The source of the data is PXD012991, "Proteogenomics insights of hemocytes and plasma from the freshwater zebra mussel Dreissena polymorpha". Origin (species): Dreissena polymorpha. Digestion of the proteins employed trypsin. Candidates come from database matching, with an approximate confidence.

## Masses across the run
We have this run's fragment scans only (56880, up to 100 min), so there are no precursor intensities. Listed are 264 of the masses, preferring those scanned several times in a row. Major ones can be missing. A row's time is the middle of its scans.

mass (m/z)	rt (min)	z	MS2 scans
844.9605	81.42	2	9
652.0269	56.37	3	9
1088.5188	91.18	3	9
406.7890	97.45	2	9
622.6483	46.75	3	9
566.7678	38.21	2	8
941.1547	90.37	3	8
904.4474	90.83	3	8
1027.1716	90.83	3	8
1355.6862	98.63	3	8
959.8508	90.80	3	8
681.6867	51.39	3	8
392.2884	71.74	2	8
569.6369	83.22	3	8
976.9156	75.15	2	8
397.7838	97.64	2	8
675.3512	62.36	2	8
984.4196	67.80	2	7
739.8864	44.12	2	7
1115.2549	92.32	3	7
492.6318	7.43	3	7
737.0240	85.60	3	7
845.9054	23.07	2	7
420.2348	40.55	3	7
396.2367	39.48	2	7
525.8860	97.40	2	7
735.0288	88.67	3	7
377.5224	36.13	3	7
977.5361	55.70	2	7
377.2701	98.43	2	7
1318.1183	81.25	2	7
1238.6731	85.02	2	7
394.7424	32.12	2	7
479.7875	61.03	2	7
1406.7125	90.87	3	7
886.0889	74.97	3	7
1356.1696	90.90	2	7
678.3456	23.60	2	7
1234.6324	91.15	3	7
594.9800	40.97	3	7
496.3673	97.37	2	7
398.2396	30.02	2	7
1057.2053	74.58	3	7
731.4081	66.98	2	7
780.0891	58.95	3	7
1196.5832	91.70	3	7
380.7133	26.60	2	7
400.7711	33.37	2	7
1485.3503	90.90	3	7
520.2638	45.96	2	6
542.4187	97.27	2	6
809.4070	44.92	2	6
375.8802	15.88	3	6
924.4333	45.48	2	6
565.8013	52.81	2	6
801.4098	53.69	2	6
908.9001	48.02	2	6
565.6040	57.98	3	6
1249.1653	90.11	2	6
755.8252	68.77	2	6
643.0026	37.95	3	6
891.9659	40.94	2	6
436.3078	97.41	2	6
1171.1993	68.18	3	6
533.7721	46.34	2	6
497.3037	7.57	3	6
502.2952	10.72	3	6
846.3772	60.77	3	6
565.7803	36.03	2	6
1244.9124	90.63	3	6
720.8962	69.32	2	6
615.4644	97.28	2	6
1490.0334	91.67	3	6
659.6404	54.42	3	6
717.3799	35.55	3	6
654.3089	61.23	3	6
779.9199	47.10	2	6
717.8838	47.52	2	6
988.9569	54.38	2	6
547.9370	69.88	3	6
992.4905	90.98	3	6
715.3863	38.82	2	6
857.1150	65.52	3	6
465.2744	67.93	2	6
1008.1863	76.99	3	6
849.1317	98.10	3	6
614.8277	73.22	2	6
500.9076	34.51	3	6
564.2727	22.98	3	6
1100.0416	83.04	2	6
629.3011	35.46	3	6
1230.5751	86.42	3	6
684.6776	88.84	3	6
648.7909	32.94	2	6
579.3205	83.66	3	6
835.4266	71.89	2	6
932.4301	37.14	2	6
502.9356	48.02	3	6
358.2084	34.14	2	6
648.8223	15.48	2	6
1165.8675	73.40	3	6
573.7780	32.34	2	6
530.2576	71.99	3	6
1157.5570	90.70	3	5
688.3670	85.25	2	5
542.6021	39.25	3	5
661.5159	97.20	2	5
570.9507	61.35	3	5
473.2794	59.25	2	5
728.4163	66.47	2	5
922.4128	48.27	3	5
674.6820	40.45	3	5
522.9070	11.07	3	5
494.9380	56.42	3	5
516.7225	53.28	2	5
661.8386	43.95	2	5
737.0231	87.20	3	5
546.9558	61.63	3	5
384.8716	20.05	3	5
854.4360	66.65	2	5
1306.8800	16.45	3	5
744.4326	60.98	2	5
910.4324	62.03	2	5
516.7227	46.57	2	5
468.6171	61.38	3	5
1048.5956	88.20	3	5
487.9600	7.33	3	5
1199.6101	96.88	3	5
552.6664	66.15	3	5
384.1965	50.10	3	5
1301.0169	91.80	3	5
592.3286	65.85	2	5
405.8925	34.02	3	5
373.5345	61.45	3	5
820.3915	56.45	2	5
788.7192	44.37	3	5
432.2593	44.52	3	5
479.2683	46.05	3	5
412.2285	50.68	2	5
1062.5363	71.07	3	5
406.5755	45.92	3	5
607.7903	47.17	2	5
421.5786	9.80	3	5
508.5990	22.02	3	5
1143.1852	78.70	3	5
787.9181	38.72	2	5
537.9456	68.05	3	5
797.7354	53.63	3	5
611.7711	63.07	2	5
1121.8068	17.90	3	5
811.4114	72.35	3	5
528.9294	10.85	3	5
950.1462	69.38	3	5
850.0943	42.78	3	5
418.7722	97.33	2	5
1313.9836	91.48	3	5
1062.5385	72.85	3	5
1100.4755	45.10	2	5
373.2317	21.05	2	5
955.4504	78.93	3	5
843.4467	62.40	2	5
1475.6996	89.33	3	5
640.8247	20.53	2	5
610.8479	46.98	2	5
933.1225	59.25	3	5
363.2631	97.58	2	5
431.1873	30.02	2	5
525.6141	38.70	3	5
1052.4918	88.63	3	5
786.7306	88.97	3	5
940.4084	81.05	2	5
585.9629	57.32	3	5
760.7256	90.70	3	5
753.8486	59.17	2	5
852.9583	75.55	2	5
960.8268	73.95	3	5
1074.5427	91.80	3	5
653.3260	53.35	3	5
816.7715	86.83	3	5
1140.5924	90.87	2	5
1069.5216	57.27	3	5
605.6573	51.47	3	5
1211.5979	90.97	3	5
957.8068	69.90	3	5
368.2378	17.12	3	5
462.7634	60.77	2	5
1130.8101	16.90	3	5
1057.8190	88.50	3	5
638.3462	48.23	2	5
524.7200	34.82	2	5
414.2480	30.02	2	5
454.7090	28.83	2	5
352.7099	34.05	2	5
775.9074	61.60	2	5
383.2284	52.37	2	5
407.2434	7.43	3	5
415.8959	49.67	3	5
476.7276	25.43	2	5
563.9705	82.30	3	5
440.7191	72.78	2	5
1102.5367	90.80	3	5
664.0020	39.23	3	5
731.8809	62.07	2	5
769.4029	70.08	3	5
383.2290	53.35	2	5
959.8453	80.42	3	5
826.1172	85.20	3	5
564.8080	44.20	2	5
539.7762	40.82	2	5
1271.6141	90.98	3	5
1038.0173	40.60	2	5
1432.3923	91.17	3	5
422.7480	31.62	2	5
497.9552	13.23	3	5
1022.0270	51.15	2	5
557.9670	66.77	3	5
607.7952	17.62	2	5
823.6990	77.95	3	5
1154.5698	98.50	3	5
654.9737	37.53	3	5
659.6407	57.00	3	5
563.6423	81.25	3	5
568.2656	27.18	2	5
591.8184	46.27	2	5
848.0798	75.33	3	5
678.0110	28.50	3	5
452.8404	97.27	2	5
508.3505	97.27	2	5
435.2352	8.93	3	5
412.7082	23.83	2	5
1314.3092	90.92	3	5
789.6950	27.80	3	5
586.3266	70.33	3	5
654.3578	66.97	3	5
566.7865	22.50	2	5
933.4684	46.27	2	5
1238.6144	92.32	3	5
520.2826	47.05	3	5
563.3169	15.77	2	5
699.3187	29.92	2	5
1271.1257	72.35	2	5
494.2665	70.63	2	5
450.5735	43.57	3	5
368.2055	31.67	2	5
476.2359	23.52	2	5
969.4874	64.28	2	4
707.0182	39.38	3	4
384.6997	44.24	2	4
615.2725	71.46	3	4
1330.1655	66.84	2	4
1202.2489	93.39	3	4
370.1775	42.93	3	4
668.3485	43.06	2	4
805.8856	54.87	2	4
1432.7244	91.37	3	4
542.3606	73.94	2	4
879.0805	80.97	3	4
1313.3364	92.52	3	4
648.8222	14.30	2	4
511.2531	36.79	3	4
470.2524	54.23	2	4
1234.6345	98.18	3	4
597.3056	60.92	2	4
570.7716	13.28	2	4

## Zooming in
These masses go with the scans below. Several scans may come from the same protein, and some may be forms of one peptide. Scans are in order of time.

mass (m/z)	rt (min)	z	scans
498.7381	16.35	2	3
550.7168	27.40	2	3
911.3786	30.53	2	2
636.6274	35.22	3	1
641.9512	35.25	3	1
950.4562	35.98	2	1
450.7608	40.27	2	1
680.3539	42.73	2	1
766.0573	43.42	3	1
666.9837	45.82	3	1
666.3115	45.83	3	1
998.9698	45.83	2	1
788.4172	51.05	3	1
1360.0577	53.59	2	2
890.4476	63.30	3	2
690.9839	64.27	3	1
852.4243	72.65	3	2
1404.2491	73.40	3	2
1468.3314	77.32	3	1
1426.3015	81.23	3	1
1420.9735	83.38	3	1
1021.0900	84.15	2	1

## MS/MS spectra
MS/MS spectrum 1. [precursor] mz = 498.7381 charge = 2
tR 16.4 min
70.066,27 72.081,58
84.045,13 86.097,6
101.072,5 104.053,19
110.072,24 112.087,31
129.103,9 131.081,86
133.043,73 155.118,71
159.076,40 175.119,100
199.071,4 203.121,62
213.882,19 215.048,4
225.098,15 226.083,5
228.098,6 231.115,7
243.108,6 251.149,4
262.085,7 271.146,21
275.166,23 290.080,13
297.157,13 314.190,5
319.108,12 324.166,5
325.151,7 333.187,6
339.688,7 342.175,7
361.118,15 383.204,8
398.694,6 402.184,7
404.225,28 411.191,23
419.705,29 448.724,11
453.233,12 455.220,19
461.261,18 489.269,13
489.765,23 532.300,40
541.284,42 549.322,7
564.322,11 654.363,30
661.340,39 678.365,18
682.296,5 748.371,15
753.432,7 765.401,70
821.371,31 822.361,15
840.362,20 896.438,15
Proposed peptide: SAC(cam)EAFRR, high, 95%
Protein: Thaumatin-like protein (DPMN_098697, A0A9D4LCL7)
Assignments: {"y1": 175.119, "y4": 549.322, "y4++": 275.166, "y5": 678.365, "y5++": 339.688, "y6++": 419.705, "y7++": 455.220, "b2": 159.076, "b3": 319.108, "b7": 822.361, "y2-NH3": 314.190, "y3-NH3": 461.261, "y4-NH3": 532.300, "y5-NH3": 661.340, "y6-NH3": 821.371, "y6-NH3++": 411.191, "a2": 131.081, "int(AC(cam)E)": 361.118, "immonium E-H2O": 84.045, "immonium R-NH3": 112.087, "immonium C(cam)": 133.043}

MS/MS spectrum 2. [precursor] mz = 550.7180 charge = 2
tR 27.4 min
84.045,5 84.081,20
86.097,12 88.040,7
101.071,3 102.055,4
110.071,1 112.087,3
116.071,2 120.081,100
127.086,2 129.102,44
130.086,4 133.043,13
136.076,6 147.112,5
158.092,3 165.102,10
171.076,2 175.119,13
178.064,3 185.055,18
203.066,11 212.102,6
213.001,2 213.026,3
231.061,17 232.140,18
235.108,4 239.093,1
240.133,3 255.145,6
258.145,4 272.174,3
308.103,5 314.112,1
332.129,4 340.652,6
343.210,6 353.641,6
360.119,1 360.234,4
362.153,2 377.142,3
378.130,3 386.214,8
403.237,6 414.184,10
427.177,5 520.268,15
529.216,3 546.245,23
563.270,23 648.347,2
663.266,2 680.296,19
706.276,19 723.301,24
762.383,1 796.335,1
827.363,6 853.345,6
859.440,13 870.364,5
Proposed peptide: DDFC(cam)C(cam)K(carb)GR, high, 90%
Protein: Thaumatin-like protein (DPMN_098697, A0A9D4LCL7)
Assignments: {"y1": 175.119, "y2": 232.140, "y3": 403.237, "y4": 563.270, "y5": 723.301, "y5++": 362.153, "y6": 870.364, "b2": 231.061, "b3": 378.130, "y1-NH3": 158.092, "y3-NH3": 386.214, "y4-NH3": 546.245, "y5-NH3": 706.276, "y5-NH3++": 353.641, "y6-NH3": 853.345, "y6-NH3++": 427.177, "b3-H2O": 360.119, "a1": 88.040, "a2": 203.066, "int(FC(cam))": 308.103, "immonium R-NH3": 112.087, "immonium F": 120.081, "immonium C(cam)": 133.043}

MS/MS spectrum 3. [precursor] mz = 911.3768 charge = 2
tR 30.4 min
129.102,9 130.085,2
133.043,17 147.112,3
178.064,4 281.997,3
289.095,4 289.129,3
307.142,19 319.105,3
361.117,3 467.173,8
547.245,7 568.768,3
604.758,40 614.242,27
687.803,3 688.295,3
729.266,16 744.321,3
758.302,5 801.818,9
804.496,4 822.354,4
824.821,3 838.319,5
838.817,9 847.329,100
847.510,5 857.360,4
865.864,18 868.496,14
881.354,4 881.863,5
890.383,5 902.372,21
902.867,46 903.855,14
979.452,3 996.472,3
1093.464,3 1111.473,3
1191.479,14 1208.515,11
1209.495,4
Compared with scan 1, this peptide measures about 825.28 Da heavier. Recurring here: that scan's b3 and b7. Moved by the same mass, divided by the ion's charge: that scan's y4++ to 687.803 (y10++ here).
Proposed peptide: SAC(cam)EAFRRDDFC(cam)C(cam)K, very high, 99%
Protein: Thaumatin-like protein (DPMN_098697, A0A9D4LCL7)
Assignments: {"y1": 147.112, "y2": 307.142, "y3": 467.173, "y4": 614.242, "y5": 729.266, "y10++": 687.803, "b3": 319.105, "b7": 822.354, "b9": 1093.464, "b9++": 547.245, "b10": 1208.515, "b10++": 604.758, "b12++": 758.302, "b13++": 838.319, "y1-H2O": 129.102, "y1-NH3": 130.085, "y2-H2O": 289.129, "b10-NH3": 1191.479, "precursor-H2O++": 902.372, "precursor-NH3++": 902.867, "int(AC(cam)E)": 361.117, "immonium C(cam)": 133.043, "b13++ iso1": 838.817}

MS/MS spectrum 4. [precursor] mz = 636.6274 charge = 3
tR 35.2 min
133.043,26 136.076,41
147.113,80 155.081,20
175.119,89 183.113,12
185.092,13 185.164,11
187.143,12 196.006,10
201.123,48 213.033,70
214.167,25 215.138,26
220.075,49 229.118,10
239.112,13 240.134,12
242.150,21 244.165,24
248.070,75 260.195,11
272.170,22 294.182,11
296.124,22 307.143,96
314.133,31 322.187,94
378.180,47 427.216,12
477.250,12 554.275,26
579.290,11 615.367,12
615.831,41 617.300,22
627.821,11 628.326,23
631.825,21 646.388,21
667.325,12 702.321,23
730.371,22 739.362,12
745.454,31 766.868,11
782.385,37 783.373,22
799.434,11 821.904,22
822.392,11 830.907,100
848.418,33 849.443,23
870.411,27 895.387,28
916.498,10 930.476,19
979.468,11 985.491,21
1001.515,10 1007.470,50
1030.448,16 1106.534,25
Proposed peptide: SC(cam)PSELQVHGTGGVVAC(cam)K plus a sodium ion in place of a proton (+21.982 Da), site not determined, low, 40%
Protein: Thaumatin-like protein (DPMN_098697, A0A9D4LCL7), if the peptide is right
Assignments: {"y1": 147.113, "y2": 307.143, "y3": 378.180, "y4": 477.250, "y9": 848.418, "y10": 985.491, "y15++": 782.385, "y16++": 830.907, "y16+++": 554.275, "b2": 248.070, "y16-H2O++": 821.904, "y16-NH3++": 822.392, "a2": 220.075, "immonium C(cam)": 133.043}

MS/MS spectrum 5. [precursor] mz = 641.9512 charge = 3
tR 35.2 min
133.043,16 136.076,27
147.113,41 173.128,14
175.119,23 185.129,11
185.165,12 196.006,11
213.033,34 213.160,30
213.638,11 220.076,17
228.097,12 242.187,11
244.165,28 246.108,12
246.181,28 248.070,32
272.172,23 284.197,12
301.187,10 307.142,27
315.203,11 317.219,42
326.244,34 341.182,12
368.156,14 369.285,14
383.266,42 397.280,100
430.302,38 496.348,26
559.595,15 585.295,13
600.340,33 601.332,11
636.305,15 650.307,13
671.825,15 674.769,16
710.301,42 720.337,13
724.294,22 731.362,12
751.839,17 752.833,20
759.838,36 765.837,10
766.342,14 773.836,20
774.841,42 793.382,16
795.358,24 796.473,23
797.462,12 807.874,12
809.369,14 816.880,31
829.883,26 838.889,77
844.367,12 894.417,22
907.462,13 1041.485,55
Proposed peptide: unknown

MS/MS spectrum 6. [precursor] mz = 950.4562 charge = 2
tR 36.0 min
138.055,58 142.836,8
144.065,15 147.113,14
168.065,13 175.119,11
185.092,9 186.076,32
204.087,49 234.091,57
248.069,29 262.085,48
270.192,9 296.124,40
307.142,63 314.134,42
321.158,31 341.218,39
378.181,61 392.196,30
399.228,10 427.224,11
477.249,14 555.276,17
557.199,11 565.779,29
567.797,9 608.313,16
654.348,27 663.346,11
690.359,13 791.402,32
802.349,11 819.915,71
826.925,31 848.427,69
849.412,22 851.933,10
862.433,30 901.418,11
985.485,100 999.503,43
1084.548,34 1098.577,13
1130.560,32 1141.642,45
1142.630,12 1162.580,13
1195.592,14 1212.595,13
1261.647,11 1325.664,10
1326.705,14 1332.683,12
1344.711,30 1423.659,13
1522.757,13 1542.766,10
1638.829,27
Proposed peptide: SC(pam)PSELQVHGTGGVVAC(cam)K, moderate, 75%
Protein: Thaumatin-like protein (DPMN_098697, A0A9D4LCL7), if the peptide is right
Assignments: {"y1": 147.113, "y2": 307.142, "y3": 378.181, "y4": 477.249, "y7": 690.359, "y8": 791.402, "y9": 848.427, "y10": 985.485, "y11": 1084.548, "y13++": 663.346, "y16": 1638.829, "y16++": 819.915, "b2": 262.085, "b14": 1423.659, "y12-NH3": 1195.592, "y13-H2O++": 654.348, "b5-H2O": 557.199, "a2": 234.091, "int(PS)": 185.092, "int(PSE-H2O)": 296.124, "int(PSE)": 314.134, "int(LQV)": 341.218, "int(PSELQ)": 555.276}

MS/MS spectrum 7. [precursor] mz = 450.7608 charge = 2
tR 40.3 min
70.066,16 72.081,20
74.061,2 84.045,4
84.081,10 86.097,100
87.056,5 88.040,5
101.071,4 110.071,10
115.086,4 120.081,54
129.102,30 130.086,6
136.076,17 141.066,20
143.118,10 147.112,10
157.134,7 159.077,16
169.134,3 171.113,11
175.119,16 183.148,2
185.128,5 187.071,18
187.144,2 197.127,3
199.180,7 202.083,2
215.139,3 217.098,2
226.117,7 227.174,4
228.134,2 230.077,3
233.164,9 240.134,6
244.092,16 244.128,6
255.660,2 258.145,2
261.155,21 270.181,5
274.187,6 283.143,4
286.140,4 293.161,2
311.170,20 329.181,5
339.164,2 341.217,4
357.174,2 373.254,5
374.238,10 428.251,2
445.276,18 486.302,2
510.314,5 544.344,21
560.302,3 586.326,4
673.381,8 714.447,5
Proposed peptide: ADGLVALNK, very high, 99%
Protein: Eukaryotic translation initiation factor 2 subunit 1 (DPMN_091790, A0A9D4R116)
Assignments: {"y1": 147.112, "y2": 261.155, "y3": 374.238, "y4": 445.276, "y5": 544.344, "y7": 714.447, "b2": 187.071, "b3": 244.092, "b4": 357.174, "y1-H2O": 129.102, "y1-NH3": 130.086, "y2-NH3": 244.128, "y4-NH3": 428.251, "b4-H2O": 339.164, "a2": 159.077, "a4": 329.181, "int(GL-CO)": 143.118, "int(AL-CO)": 157.134, "int(GL)": 171.113, "int(AL)": 185.128, "int(LN)": 228.134, "int(GLV)": 270.181, "int(DGL)": 286.140, "int(GLVA)": 341.217, "immonium V": 72.081, "immonium K-NH3": 84.081, "immonium L/I": 86.097, "immonium N": 87.056, "immonium D": 88.040}

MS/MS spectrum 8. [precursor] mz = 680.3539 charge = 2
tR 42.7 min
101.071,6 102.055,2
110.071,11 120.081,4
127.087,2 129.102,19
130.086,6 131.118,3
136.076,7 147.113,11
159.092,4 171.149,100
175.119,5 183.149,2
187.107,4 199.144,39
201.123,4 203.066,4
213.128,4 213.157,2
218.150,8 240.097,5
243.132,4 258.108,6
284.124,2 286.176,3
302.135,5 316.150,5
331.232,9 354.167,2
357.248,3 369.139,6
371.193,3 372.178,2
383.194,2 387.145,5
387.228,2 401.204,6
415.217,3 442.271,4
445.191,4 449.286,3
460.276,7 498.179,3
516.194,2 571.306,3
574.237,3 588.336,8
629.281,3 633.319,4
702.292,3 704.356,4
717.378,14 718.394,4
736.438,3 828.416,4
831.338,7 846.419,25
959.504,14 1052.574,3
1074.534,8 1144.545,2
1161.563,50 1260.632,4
Proposed peptide: VVSDIEEQELAK, very high, 99%
Protein: Eukaryotic translation initiation factor 2 subunit 1 (DPMN_091790, A0A9D4R116)
Assignments: {"y1": 147.113, "y2": 218.150, "y3": 331.232, "y4": 460.276, "y5": 588.336, "y6": 717.378, "y7": 846.419, "y8": 959.504, "y9": 1074.534, "y10": 1161.563, "y11": 1260.632, "b2": 199.144, "b3": 286.176, "b4": 401.204, "y1-H2O": 129.102, "y1-NH3": 130.086, "y2-NH3": 201.123, "y5-NH3": 571.306, "y7-H2O": 828.416, "y10-NH3": 1144.545, "b4-H2O": 383.194, "a2": 171.149, "int(VS)": 187.107, "int(SD)": 203.066, "int(EQ-H2O)": 240.097, "int(IE)": 243.132, "int(EQ)": 258.108, "int(VSD-H2O)": 284.124, "int(VSD)": 302.135, "int(SDI)": 316.150, "int(IEE-H2O)": 354.167, "int(QEL)": 371.193, "int(IEE)": 372.178, "int(VSDI)": 415.217, "int(SDIE)": 445.191, "int(EEQE)": 516.194, "immonium Q": 101.071, "immonium E": 102.055}

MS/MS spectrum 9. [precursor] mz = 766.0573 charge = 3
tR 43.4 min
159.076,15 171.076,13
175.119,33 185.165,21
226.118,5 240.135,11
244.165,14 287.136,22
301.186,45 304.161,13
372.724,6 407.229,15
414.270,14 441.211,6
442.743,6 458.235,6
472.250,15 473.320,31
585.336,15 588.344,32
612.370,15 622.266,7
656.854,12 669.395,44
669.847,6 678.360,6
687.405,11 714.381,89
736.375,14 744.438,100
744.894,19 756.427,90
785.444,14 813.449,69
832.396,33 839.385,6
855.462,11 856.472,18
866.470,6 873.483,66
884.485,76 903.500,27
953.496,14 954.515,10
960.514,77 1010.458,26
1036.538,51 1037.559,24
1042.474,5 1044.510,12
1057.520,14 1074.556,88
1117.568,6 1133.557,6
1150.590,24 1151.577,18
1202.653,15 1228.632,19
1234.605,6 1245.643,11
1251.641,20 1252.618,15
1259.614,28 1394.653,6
Proposed peptide: IRSDIEVAC(cam)TNYEGVDAVKR selected as M+1, very high, 99%
Protein: Eukaryotic translation initiation factor 2 subunit 1 (DPMN_091790, A0A9D4R116)
Assignments: {"y1": 175.119, "y4": 473.320, "y5": 588.344, "y6": 687.405, "y7": 744.438, "y7++": 372.724, "y8": 873.483, "y9": 1036.538, "y10": 1150.590, "y11": 1251.641, "b4": 472.250, "b5": 585.336, "b6": 714.381, "b7": 813.449, "b7++": 407.229, "b8": 884.485, "b8++": 442.743, "b9": 1044.510, "b11": 1259.614, "y6-H2O": 669.395, "y8-H2O": 855.462, "y10-NH3": 1133.557, "y11-NH3": 1234.605, "y12-NH3": 1394.653, "b8-H2O": 866.470, "y8-H2O iso1": 856.472}

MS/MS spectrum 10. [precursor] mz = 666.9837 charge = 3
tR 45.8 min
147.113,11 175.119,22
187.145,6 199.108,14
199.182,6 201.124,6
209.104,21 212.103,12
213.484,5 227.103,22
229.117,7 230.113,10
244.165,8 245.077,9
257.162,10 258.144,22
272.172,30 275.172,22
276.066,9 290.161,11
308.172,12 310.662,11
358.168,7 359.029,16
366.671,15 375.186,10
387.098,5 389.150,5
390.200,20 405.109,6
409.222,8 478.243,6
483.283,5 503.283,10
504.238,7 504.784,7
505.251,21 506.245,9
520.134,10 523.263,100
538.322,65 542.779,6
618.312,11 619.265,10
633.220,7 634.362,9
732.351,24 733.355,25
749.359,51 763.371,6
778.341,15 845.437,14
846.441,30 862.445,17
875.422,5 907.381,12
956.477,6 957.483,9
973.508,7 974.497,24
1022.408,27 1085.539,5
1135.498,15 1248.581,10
Proposed peptide: HAVTNPELLDEC(cam)DIDQK selected as M+2, very high, 99%
Protein: Eukaryotic translation initiation factor 2 subunit 1 (DPMN_091790, A0A9D4R116)
Assignments: {"y1": 147.113, "y2": 275.172, "y3": 390.200, "y4": 503.283, "y5": 618.312, "y6": 778.341, "y7": 907.381, "y8": 1022.408, "y9": 1135.498, "y10": 1248.581, "b2": 209.104, "b3": 308.172, "b4": 409.222, "b5": 523.263, "b6++": 310.662, "b7": 749.359, "b7++": 375.186, "b8": 862.445, "y2-H2O": 257.162, "y2-NH3": 258.144, "b3-H2O": 290.161, "b5-H2O": 505.251, "b7-NH3++": 366.671, "int(PE-CO)": 199.108, "int(VT)": 201.124, "int(NP)": 212.103, "int(PE)": 227.103, "int(LD)": 229.117, "int(DE)": 245.077, "int(C(cam)D)": 276.066, "int(DEC(cam)-H2O)": 387.098, "int(C(cam)DI)": 389.150, "int(DEC(cam))": 405.109, "int(DEC(cam)D)": 520.134}

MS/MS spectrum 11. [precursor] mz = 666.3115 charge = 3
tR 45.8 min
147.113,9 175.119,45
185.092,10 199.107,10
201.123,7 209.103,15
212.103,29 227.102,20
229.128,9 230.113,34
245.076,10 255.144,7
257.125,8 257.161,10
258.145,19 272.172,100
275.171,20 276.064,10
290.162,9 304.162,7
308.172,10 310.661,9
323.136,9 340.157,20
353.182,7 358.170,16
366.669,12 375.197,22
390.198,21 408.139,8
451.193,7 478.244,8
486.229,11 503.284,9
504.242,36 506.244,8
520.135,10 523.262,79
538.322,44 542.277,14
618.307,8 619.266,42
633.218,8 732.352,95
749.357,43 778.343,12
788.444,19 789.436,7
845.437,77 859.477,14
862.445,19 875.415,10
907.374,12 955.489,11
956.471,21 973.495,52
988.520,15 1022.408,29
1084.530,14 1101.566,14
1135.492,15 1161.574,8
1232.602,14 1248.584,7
Proposed peptide: HAVTNPELLDEC(cam)DIDQK, very high, 99%
Protein: Eukaryotic translation initiation factor 2 subunit 1 (DPMN_091790, A0A9D4R116)
Assignments: {"y1": 147.113, "y2": 275.171, "y3": 390.198, "y4": 503.284, "y5": 618.307, "y6": 778.343, "y8": 1022.408, "y9": 1135.492, "y10": 1248.584, "b2": 209.103, "b3": 308.172, "b5": 523.262, "b6++": 310.661, "b7": 749.357, "b8": 862.445, "y2-H2O": 257.161, "y2-NH3": 258.145, "b3-H2O": 290.162, "b7-NH3++": 366.669, "int(DEC(cam)D)": 520.135}

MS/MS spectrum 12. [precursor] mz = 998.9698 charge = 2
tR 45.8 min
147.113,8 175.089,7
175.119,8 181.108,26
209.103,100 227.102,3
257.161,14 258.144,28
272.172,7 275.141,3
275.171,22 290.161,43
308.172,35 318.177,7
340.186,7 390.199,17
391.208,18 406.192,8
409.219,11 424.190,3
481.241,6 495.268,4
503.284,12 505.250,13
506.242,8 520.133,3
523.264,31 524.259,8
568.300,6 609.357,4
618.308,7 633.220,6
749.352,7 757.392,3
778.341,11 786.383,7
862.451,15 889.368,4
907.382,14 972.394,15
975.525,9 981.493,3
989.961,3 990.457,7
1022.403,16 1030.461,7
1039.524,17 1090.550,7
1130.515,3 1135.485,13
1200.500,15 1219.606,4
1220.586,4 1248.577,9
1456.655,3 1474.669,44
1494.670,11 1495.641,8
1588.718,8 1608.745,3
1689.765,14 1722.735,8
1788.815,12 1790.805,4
Same neutral mass as scan 11, at another charge and at about the same time. The peaks in common include scan 11's y2, y3, y4, y5, y6, y8, y9 and y10.
Proposed peptide: HAVTNPELLDEC(cam)DIDQK, very high, 99%
Protein: Eukaryotic translation initiation factor 2 subunit 1 (DPMN_091790, A0A9D4R116)
Assignments: {"y1": 147.113, "y2": 275.171, "y3": 390.199, "y4": 503.284, "y5": 618.308, "y6": 778.341, "y7": 907.382, "y8": 1022.403, "y9": 1135.485, "y10": 1248.577, "y12": 1474.669, "y13": 1588.718, "y14": 1689.765, "y15": 1788.815, "b2": 209.103, "b3": 308.172, "b4": 409.219, "b5": 523.264, "b7": 749.352, "b8": 862.451, "b9": 975.525, "b10": 1090.550, "b11": 1219.606, "b13": 1494.670, "y2-H2O": 257.161, "y2-NH3": 258.144, "y7-H2O": 889.368, "y12-H2O": 1456.655, "b3-H2O": 290.161, "b4-H2O": 391.208, "b5-H2O": 505.250, "b5-NH3": 506.242, "a2": 181.108, "a5": 495.268, "precursor-H2O++": 989.961, "precursor-NH3++": 990.457, "int(PE)": 227.102, "int(PEL)": 340.186, "int(DEC(cam)D)": 520.133, "int(PELLD)": 568.300}

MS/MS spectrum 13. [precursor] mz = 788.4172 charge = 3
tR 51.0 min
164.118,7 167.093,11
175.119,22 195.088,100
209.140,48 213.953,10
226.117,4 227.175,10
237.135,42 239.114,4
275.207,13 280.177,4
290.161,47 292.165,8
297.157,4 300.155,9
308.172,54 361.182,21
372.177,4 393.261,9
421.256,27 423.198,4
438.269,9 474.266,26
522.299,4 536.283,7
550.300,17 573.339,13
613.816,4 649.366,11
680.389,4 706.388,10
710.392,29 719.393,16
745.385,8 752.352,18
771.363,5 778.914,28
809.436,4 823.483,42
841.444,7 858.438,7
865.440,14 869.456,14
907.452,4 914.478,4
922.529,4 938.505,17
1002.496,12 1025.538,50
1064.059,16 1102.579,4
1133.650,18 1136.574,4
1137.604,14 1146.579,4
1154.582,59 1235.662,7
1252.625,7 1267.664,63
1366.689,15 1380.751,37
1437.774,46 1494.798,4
Proposed peptide: HVGELLGYKNDSQLEELYKK, high, 90%
Protein: Eukaryotic translation initiation factor 2 subunit 1 (DPMN_091790, A0A9D4R116)
Assignments: {"y2": 275.207, "y3": 438.269, "y5": 680.389, "y6": 809.436, "y7": 922.529, "y9": 1137.604, "y10": 1252.625, "y11": 1366.689, "y12": 1494.798, "y15++": 914.478, "y18++": 1064.059, "b2": 237.135, "b4": 423.198, "b5": 536.283, "b6": 649.366, "b7": 706.388, "b8": 869.456, "b11++": 613.816, "a2": 209.140, "int(GEL)": 300.155, "int(LEE)": 372.177}
Likely interfering peptide: HGLLESDIHVLGER, charge 2, m/z 787.92; its peaks: y1 175.119, b2 195.088, b3 308.172, y3 361.182, b4 421.256, y4 474.266, b5 550.300, y5 573.339, y6 710.392, b7 752.352, y7 823.483, b8 865.440, y8 938.505, b9 1002.496, y9 1025.538, y10 1154.582, y11 1267.664, y12 1380.751, y13 1437.774

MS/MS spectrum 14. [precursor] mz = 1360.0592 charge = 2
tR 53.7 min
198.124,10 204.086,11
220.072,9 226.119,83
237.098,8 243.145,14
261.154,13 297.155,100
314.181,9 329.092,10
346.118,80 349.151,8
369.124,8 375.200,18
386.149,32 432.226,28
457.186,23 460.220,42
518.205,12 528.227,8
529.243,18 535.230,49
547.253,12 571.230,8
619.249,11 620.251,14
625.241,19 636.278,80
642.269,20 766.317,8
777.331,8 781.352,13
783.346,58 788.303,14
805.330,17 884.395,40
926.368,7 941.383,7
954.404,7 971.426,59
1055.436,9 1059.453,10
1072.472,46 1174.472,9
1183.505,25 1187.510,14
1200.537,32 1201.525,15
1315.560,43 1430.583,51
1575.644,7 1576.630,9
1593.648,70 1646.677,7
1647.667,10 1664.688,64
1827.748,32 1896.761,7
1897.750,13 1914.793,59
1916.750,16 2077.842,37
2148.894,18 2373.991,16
Proposed peptide: NAC(cam)PQAYSYAYDDQTSTFTC(cam)NNK, very high, 99%
Protein: Thaumatin-like protein (DPMN_098697, A0A9D4LCL7)
Assignments: {"y2": 261.154, "y3": 375.200, "y4": 535.230, "y5": 636.278, "y6": 783.346, "y7": 884.395, "y8": 971.426, "y9": 1072.472, "y10": 1200.537, "y11": 1315.560, "y12": 1430.583, "y13": 1593.648, "y14": 1664.688, "y15": 1827.748, "y16": 1914.793, "y17": 2077.842, "y18": 2148.894, "y20": 2373.991, "y20++": 1187.510, "b3": 346.118, "b5": 571.230, "b6": 642.269, "b7": 805.330, "b9": 1055.436, "y2-H2O": 243.145, "y4-NH3": 518.205, "y5-NH3": 619.249, "y6-NH3": 766.317, "y8-NH3": 954.404, "y10-NH3": 1183.505, "y13-H2O": 1575.644, "y13-NH3": 1576.630, "y14-H2O": 1646.677, "y16-H2O": 1896.761, "y16-NH3": 1897.750, "b3-NH3": 329.092, "b6-NH3": 625.241, "b7-NH3": 788.303, "a7": 777.331, "int(PQ-CO)": 198.124, "int(PQ)": 226.119, "int(PQA)": 297.155, "int(C(cam)PQ)": 386.149, "int(AC(cam)PQ)": 457.186, "int(PQAY)": 460.220, "int(PQAYS)": 547.253, "y14-H2O iso1": 1647.667}

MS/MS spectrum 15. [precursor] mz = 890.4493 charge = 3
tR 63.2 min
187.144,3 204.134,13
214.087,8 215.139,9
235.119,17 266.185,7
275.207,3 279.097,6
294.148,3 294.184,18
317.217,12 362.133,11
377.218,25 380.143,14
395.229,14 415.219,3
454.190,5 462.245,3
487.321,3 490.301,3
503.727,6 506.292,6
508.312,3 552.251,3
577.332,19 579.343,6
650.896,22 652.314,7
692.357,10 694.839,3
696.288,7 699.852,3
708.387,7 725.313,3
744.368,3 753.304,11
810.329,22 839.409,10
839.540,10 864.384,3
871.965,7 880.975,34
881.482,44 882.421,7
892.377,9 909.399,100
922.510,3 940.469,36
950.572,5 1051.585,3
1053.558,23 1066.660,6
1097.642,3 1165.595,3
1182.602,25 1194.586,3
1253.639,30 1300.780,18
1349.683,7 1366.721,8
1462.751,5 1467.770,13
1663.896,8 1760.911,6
Proposed peptide: GVHC(cam)NGAGGVPPVTLAEITFDAGSSKK, very high, 99%
Protein: Thaumatin-like protein (DPMN_098697, A0A9D4LCL7)
Assignments: {"y2": 275.207, "y5": 506.292, "y6": 577.332, "y7": 692.357, "y9": 940.469, "y10": 1053.558, "y11": 1182.602, "y12": 1253.639, "y13": 1366.721, "y14": 1467.770, "y16": 1663.896, "y17++": 880.975, "b4": 454.190, "b7": 696.288, "b8": 753.304, "b9": 810.329, "b10": 909.399, "b11++": 503.727, "b12++": 552.251, "b14++": 652.314, "b16++": 744.368, "y13-NH3": 1349.683, "y17-H2O++": 871.965, "b10-NH3": 892.377, "b15-H2O++": 699.852, "a8": 725.313, "int(TL-CO)": 187.144, "int(TL)": 215.139, "int(PPVT)": 395.229, "int(TLAE)": 415.219, "int(PPVTL)": 508.312, "y17++ iso1": 881.482}
Likely interfering peptide: YDTVPHVQPGVVGILGK, charge 2, m/z 889.99; its peaks: y2 204.134, b2 279.097, y3 317.217, b3 380.143, y5 487.321, y9 839.540, y11 1066.660, y13 1300.780

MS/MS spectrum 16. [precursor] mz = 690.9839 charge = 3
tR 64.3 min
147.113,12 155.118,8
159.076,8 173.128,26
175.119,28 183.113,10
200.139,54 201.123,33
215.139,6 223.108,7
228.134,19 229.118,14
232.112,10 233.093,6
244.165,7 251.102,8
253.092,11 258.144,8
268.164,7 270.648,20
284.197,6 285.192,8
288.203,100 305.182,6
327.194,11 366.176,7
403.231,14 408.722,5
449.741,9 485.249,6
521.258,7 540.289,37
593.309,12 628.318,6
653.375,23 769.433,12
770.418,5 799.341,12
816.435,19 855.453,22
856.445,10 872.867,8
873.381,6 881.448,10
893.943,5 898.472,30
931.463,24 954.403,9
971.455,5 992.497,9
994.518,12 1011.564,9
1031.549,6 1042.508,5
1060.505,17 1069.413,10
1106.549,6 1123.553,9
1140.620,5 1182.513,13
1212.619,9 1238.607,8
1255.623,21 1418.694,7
Proposed peptide: NIVFSEDC(cam)NHYVSSMLR, very high, 99%
Protein: Peptidase M16 C-terminal domain-containing protein (DPMN_154499, A0A9D4J5S5)
Assignments: {"y1": 175.119, "y2": 288.203, "y5": 593.309, "y8": 992.497, "y9": 1106.549, "y13++": 799.341, "y14++": 872.867, "b2": 228.134, "a2": 200.139}

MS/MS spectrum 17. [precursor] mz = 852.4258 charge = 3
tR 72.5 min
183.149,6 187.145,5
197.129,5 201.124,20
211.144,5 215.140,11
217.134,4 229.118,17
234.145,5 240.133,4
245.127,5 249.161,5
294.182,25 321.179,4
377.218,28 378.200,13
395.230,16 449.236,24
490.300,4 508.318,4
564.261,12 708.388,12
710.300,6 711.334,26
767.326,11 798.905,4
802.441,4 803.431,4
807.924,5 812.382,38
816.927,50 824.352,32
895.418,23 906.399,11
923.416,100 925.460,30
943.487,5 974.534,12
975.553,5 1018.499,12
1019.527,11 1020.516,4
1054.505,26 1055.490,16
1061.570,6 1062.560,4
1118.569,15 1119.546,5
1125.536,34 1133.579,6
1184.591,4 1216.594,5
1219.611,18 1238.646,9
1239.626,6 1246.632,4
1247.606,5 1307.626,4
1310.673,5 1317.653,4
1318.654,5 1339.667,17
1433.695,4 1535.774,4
Proposed peptide: GVHC(pam)NGAGGVPPVTLAEITFDAGSSK, moderate, 65%
Protein: Thaumatin-like protein (DPMN_098697, A0A9D4LCL7), if the peptide is right
Assignments: {"y2": 234.145, "y3": 321.179, "y4": 378.200, "y5": 449.236, "y6": 564.261, "y7": 711.334, "y8": 812.382, "y9": 925.460, "y10": 1054.505, "y11": 1125.536, "y12": 1238.646, "y13": 1339.667, "y15": 1535.774, "y16++": 816.927, "b7": 710.300, "b8": 767.326, "b9": 824.352, "b10": 923.416, "b13": 1216.594, "b14": 1317.653, "y16-H2O++": 807.924, "b10-NH3": 906.399, "a10": 895.418, "int(TL-CO)": 187.145, "int(VP)": 197.129, "int(VT)": 201.124, "int(TL)": 215.140, "int(VPP)": 294.182, "int(PPVT)": 395.230, "b14 iso1": 1318.654}

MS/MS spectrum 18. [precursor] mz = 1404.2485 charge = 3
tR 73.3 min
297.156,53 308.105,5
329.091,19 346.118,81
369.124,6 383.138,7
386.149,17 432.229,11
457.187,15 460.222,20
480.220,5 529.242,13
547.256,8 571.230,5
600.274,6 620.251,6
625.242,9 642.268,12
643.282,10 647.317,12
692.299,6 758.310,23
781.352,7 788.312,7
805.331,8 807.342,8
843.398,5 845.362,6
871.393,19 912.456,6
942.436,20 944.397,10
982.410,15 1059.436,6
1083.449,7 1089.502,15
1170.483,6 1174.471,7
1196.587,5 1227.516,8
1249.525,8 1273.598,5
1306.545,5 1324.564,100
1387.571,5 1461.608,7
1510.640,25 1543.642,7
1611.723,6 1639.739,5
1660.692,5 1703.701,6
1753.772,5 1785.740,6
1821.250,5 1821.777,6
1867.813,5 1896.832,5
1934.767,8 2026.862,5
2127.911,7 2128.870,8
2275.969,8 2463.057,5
Against scan 14, the neutral mass is about 1491.62 Da heavier. The peaks in common include scan 14's b3, b5, b6 and b7. Shifted by that mass: scan 14's y4 to 2026.862 (y17 here), y5 to 2127.911 (y18 here), y8 to 2463.057 (y21 here).
Proposed peptide: NAC(cam)PQAYSYAYDDQTSTFTC(cam)NNKWPGSTHYDIAFC(cam)G, high, 90%
Protein: Thaumatin-like protein (DPMN_098697, A0A9D4LCL7)
Assignments: {"y3": 383.138, "y7": 845.362, "y8": 982.410, "y9": 1083.449, "y10": 1170.483, "y11": 1227.516, "y12": 1324.564, "y13": 1510.640, "y17": 2026.862, "y18": 2127.911, "y21": 2463.057, "y25++": 1461.608, "y29++": 1703.701, "b3": 346.118, "b5": 571.230, "b6": 642.268, "b7": 805.331, "y12-H2O": 1306.545, "b3-NH3": 329.091, "b6-NH3": 625.242, "b7-NH3": 788.312, "int(PQA)": 297.156, "int(FC(cam))": 308.105, "int(C(cam)PQ)": 386.149, "int(AC(cam)PQ)": 457.187, "int(PQAY)": 460.222, "int(PGSTH)": 480.220, "int(HYDI)": 529.242, "int(PQAYS)": 547.256, "int(PGSTHY)": 643.282}

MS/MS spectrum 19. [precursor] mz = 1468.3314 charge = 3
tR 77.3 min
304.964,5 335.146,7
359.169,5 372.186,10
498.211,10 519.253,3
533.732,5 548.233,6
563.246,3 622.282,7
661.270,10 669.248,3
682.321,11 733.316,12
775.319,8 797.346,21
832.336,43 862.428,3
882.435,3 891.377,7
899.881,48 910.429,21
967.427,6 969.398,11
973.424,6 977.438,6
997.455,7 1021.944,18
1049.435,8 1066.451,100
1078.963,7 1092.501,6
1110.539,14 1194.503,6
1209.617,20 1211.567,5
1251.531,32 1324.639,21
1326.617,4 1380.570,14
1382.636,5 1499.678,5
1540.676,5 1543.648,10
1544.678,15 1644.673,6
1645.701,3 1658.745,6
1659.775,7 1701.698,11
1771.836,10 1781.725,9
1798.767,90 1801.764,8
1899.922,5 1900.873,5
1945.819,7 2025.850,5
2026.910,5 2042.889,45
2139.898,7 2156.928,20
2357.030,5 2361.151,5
Proposed peptide: KQDFYDISLVDGYNIQM(ox)SINPFPGTYEGQPHGNYYC(cam)R, very high, 99%
Protein: Thaumatin-like protein (DPMN_098697, A0A9D4LCL7)
Assignments: {"y2": 335.146, "y3": 498.211, "y4": 661.270, "y5": 775.319, "y6": 832.336, "y7": 969.398, "y8": 1066.451, "y8++": 533.732, "y9": 1194.503, "y10": 1251.531, "y11": 1380.570, "y12": 1543.648, "y13": 1644.673, "y14": 1701.698, "y15": 1798.767, "y15++": 899.881, "y16": 1945.819, "y16++": 973.424, "y17": 2042.889, "y17++": 1021.944, "y18": 2156.928, "y18++": 1078.963, "y20": 2357.030, "b3": 372.186, "b4": 519.253, "b5": 682.321, "b6": 797.346, "b7": 910.429, "b8": 997.455, "b9": 1110.539, "b10": 1209.617, "b11": 1324.639, "b14": 1658.745, "b15": 1771.836, "b16": 1899.922, "b20": 2361.151, "y8-NH3": 1049.435, "y15-NH3": 1781.725, "y15-NH3++": 891.377, "y17-NH3": 2025.850, "y18-NH3": 2139.898, "a7": 882.435, "int(NPF)": 359.169, "int(PGTYE)": 548.233}

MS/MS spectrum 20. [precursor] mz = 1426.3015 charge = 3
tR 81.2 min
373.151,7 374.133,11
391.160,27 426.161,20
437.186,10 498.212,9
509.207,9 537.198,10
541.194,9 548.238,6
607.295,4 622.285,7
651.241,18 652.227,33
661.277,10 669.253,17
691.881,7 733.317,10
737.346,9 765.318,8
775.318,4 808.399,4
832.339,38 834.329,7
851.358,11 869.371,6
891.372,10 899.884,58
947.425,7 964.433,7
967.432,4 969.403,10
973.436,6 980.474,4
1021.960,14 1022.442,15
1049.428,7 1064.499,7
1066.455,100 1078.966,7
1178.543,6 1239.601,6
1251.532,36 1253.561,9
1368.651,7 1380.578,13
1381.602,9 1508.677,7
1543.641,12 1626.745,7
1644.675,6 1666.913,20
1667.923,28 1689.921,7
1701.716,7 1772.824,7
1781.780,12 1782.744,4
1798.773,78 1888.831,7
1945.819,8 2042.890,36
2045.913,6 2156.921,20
Proposed peptide: QDFYDISLVDGYNIQM(ox)SINPFPGTYEGQPHGNYYC(cam)R selected as M+2, high, 85%; QDFYDISLVDGYN(deam)IQM(ox)SINPFPGTYEGQPHGNYYC(cam)R selected as M+1, very low, 10%
Protein: Thaumatin-like protein (DPMN_098697, A0A9D4LCL7)
Assignments (best match): {"y3": 498.212, "y4": 661.277, "y5": 775.318, "y6": 832.339, "y7": 969.403, "y8": 1066.455, "y10": 1251.532, "y11": 1380.578, "y12": 1543.641, "y13": 1644.675, "y14": 1701.716, "y14++": 851.358, "y15": 1798.773, "y15++": 899.884, "y16": 1945.819, "y17": 2042.890, "y17++": 1021.960, "y18": 2156.921, "y18++": 1078.966, "b3": 391.160, "b5": 669.253, "b7": 869.371, "b11": 1253.561, "y8-NH3": 1049.428, "y15-NH3++": 891.372, "b3-H2O": 373.151, "b3-NH3": 374.133, "b4-NH3": 537.198, "b5-H2O": 651.241, "b5-NH3": 652.227, "b6-NH3": 765.318, "b8-H2O": 964.433, "b9-NH3": 1064.499, "b10-H2O": 1178.543, "b14-NH3": 1626.745, "int(DFYD)": 541.194, "int(PGTYE)": 548.238}

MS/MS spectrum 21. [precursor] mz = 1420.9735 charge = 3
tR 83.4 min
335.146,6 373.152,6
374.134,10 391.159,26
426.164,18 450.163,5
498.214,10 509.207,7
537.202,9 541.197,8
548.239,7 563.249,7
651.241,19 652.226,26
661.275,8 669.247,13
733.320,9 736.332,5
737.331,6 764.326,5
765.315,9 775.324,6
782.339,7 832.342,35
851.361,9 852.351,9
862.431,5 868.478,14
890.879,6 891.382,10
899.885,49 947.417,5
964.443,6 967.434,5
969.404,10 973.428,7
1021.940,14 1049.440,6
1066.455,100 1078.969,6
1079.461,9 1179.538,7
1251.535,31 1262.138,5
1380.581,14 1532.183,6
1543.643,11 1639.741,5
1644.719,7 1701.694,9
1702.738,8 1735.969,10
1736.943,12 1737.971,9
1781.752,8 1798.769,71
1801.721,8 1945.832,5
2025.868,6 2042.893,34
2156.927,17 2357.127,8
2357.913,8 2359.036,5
Proposed peptide: QDFYDISLVDGYNIQMSINPFPGTYEGQPHGNYYC(cam)R selected as M+2, high, 95%
Protein: Thaumatin-like protein (DPMN_098697, A0A9D4LCL7)
Assignments: {"y2": 335.146, "y3": 498.214, "y4": 661.275, "y5": 775.324, "y6": 832.342, "y7": 969.404, "y8": 1066.455, "y10": 1251.535, "y11": 1380.581, "y12": 1543.643, "y14": 1701.694, "y14++": 851.361, "y15": 1798.769, "y15++": 899.885, "y16": 1945.832, "y16++": 973.428, "y17": 2042.893, "y17++": 1021.940, "y18": 2156.927, "y18++": 1078.969, "y26++": 1532.183, "b3": 391.159, "b5": 669.247, "b6": 782.339, "y8-NH3": 1049.440, "y15-NH3": 1781.752, "y15-H2O++": 890.879, "y15-NH3++": 891.382, "y17-NH3": 2025.868, "b3-H2O": 373.152, "b3-NH3": 374.134, "b4-NH3": 537.202, "b5-H2O": 651.241, "b5-NH3": 652.226, "b6-H2O": 764.326, "b6-NH3": 765.315, "b7-NH3": 852.351, "b8-H2O": 964.443, "b10-NH3": 1179.538, "int(DFY)": 426.164, "int(DGYN)": 450.163, "int(DFYD)": 541.197, "int(PGTYE)": 548.239}

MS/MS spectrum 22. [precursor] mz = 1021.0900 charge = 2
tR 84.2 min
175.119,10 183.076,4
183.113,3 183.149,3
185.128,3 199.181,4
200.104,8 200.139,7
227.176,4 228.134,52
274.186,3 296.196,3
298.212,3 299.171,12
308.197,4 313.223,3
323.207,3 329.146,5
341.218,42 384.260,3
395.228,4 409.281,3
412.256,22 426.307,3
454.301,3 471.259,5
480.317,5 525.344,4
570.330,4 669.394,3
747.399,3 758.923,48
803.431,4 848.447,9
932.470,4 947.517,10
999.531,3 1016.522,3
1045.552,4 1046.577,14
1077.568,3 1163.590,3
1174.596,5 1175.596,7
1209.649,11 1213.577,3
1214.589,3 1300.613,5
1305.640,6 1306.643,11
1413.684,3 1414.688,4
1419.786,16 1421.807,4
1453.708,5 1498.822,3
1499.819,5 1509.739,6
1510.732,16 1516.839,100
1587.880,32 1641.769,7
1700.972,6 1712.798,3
Proposed peptide: INLIAPPLYVVTTQTLER, very high, 99%
Protein: Eukaryotic translation initiation factor 2 subunit 1 (DPMN_091790, A0A9D4R116)
Assignments: {"y1": 175.119, "y6": 747.399, "y7": 848.447, "y8": 947.517, "y9": 1046.577, "y10": 1209.649, "y12": 1419.786, "y13": 1516.839, "y13++": 758.923, "y14": 1587.880, "y15": 1700.972, "b2": 228.134, "b3": 341.218, "b4": 454.301, "b5": 525.344, "y13-H2O": 1498.822, "y13-NH3": 1499.819, "b3-H2O": 323.207, "a2": 200.139, "a3": 313.223, "a4": 426.307, "int(IA)": 185.128, "int(LI-CO)": 199.181, "int(LI)": 227.176, "int(LIA)": 298.212, "int(PPL)": 308.197, "int(NLIA)": 412.256, "int(PPLY)": 471.259, "int(PPLYV)": 570.330, "int(PPLYVV)": 669.394}

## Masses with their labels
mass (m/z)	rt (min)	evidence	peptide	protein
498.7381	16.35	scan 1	SAC(cam)EAFRR	Thaumatin-like protein (A0A9D4LCL7)
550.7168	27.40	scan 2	DDFC(cam)C(cam)K(carb)GR	Thaumatin-like protein (A0A9D4LCL7)
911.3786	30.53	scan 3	SAC(cam)EAFRRDDFC(cam)C(cam)K	Thaumatin-like protein (A0A9D4LCL7)
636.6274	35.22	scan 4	SC(cam)PSELQVHGTGGVVAC(cam)K and a sodium ion in place of a proton (+21.982 Da), position not fixed by the fragments (only a guess)	Thaumatin-like protein (A0A9D4LCL7), if the peptide is right
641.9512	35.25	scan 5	unassigned	-
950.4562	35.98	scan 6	SC(pam)PSELQVHGTGGVVAC(cam)K (uncertain)	Thaumatin-like protein (A0A9D4LCL7), if the peptide is right
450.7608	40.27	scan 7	ADGLVALNK	Eukaryotic translation initiation factor 2 subunit 1 (A0A9D4R116)
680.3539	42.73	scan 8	VVSDIEEQELAK	Eukaryotic translation initiation factor 2 subunit 1 (A0A9D4R116)
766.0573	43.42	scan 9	IRSDIEVAC(cam)TNYEGVDAVKR selected as M+1	Eukaryotic translation initiation factor 2 subunit 1 (A0A9D4R116)
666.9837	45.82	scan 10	HAVTNPELLDEC(cam)DIDQK selected as M+2	Eukaryotic translation initiation factor 2 subunit 1 (A0A9D4R116)
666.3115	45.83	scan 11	HAVTNPELLDEC(cam)DIDQK	Eukaryotic translation initiation factor 2 subunit 1 (A0A9D4R116)
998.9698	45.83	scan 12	HAVTNPELLDEC(cam)DIDQK	Eukaryotic translation initiation factor 2 subunit 1 (A0A9D4R116)
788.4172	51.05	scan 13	HVGELLGYKNDSQLEELYKK	Eukaryotic translation initiation factor 2 subunit 1 (A0A9D4R116)
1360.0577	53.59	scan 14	NAC(cam)PQAYSYAYDDQTSTFTC(cam)NNK	Thaumatin-like protein (A0A9D4LCL7)
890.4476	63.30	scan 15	GVHC(cam)NGAGGVPPVTLAEITFDAGSSKK	Thaumatin-like protein (A0A9D4LCL7)
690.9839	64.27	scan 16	NIVFSEDC(cam)NHYVSSMLR	Peptidase M16 C-terminal domain-containing protein (A0A9D4J5S5)
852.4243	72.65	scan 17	GVHC(pam)NGAGGVPPVTLAEITFDAGSSK (uncertain)	Thaumatin-like protein (A0A9D4LCL7), if the peptide is right
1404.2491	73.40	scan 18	NAC(cam)PQAYSYAYDDQTSTFTC(cam)NNKWPGSTHYDIAFC(cam)G	Thaumatin-like protein (A0A9D4LCL7)
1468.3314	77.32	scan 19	KQDFYDISLVDGYNIQM(ox)SINPFPGTYEGQPHGNYYC(cam)R	Thaumatin-like protein (A0A9D4LCL7)
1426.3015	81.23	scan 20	QDFYDISLVDGYNIQM(ox)SINPFPGTYEGQPHGNYYC(cam)R selected as M+2	Thaumatin-like protein (A0A9D4LCL7)
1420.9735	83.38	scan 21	QDFYDISLVDGYNIQMSINPFPGTYEGQPHGNYYC(cam)R selected as M+2	Thaumatin-like protein (A0A9D4LCL7)
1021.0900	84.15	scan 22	INLIAPPLYVVTTQTLER	Eukaryotic translation initiation factor 2 subunit 1 (A0A9D4R116)

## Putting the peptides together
- Scans 1, 2, 3, 14, 15, 18, 19, 20 and 21: 8 peptides of Thaumatin-like protein (DPMN_098697, A0A9D4LCL7). These scans cover residues 82-144, 173-188 and 206-241 of its 241 residues. Scans 4, 6 and 17 may belong here too.
- Scans 7, 8, 9, 10, 11, 12, 13 and 22: 6 peptides of Eukaryotic translation initiation factor 2 subunit 1 (DPMN_091790, A0A9D4R116). These scans cover residues 33-52, 73-89, 109-128, 145-171 and 195-206 of its 248 residues.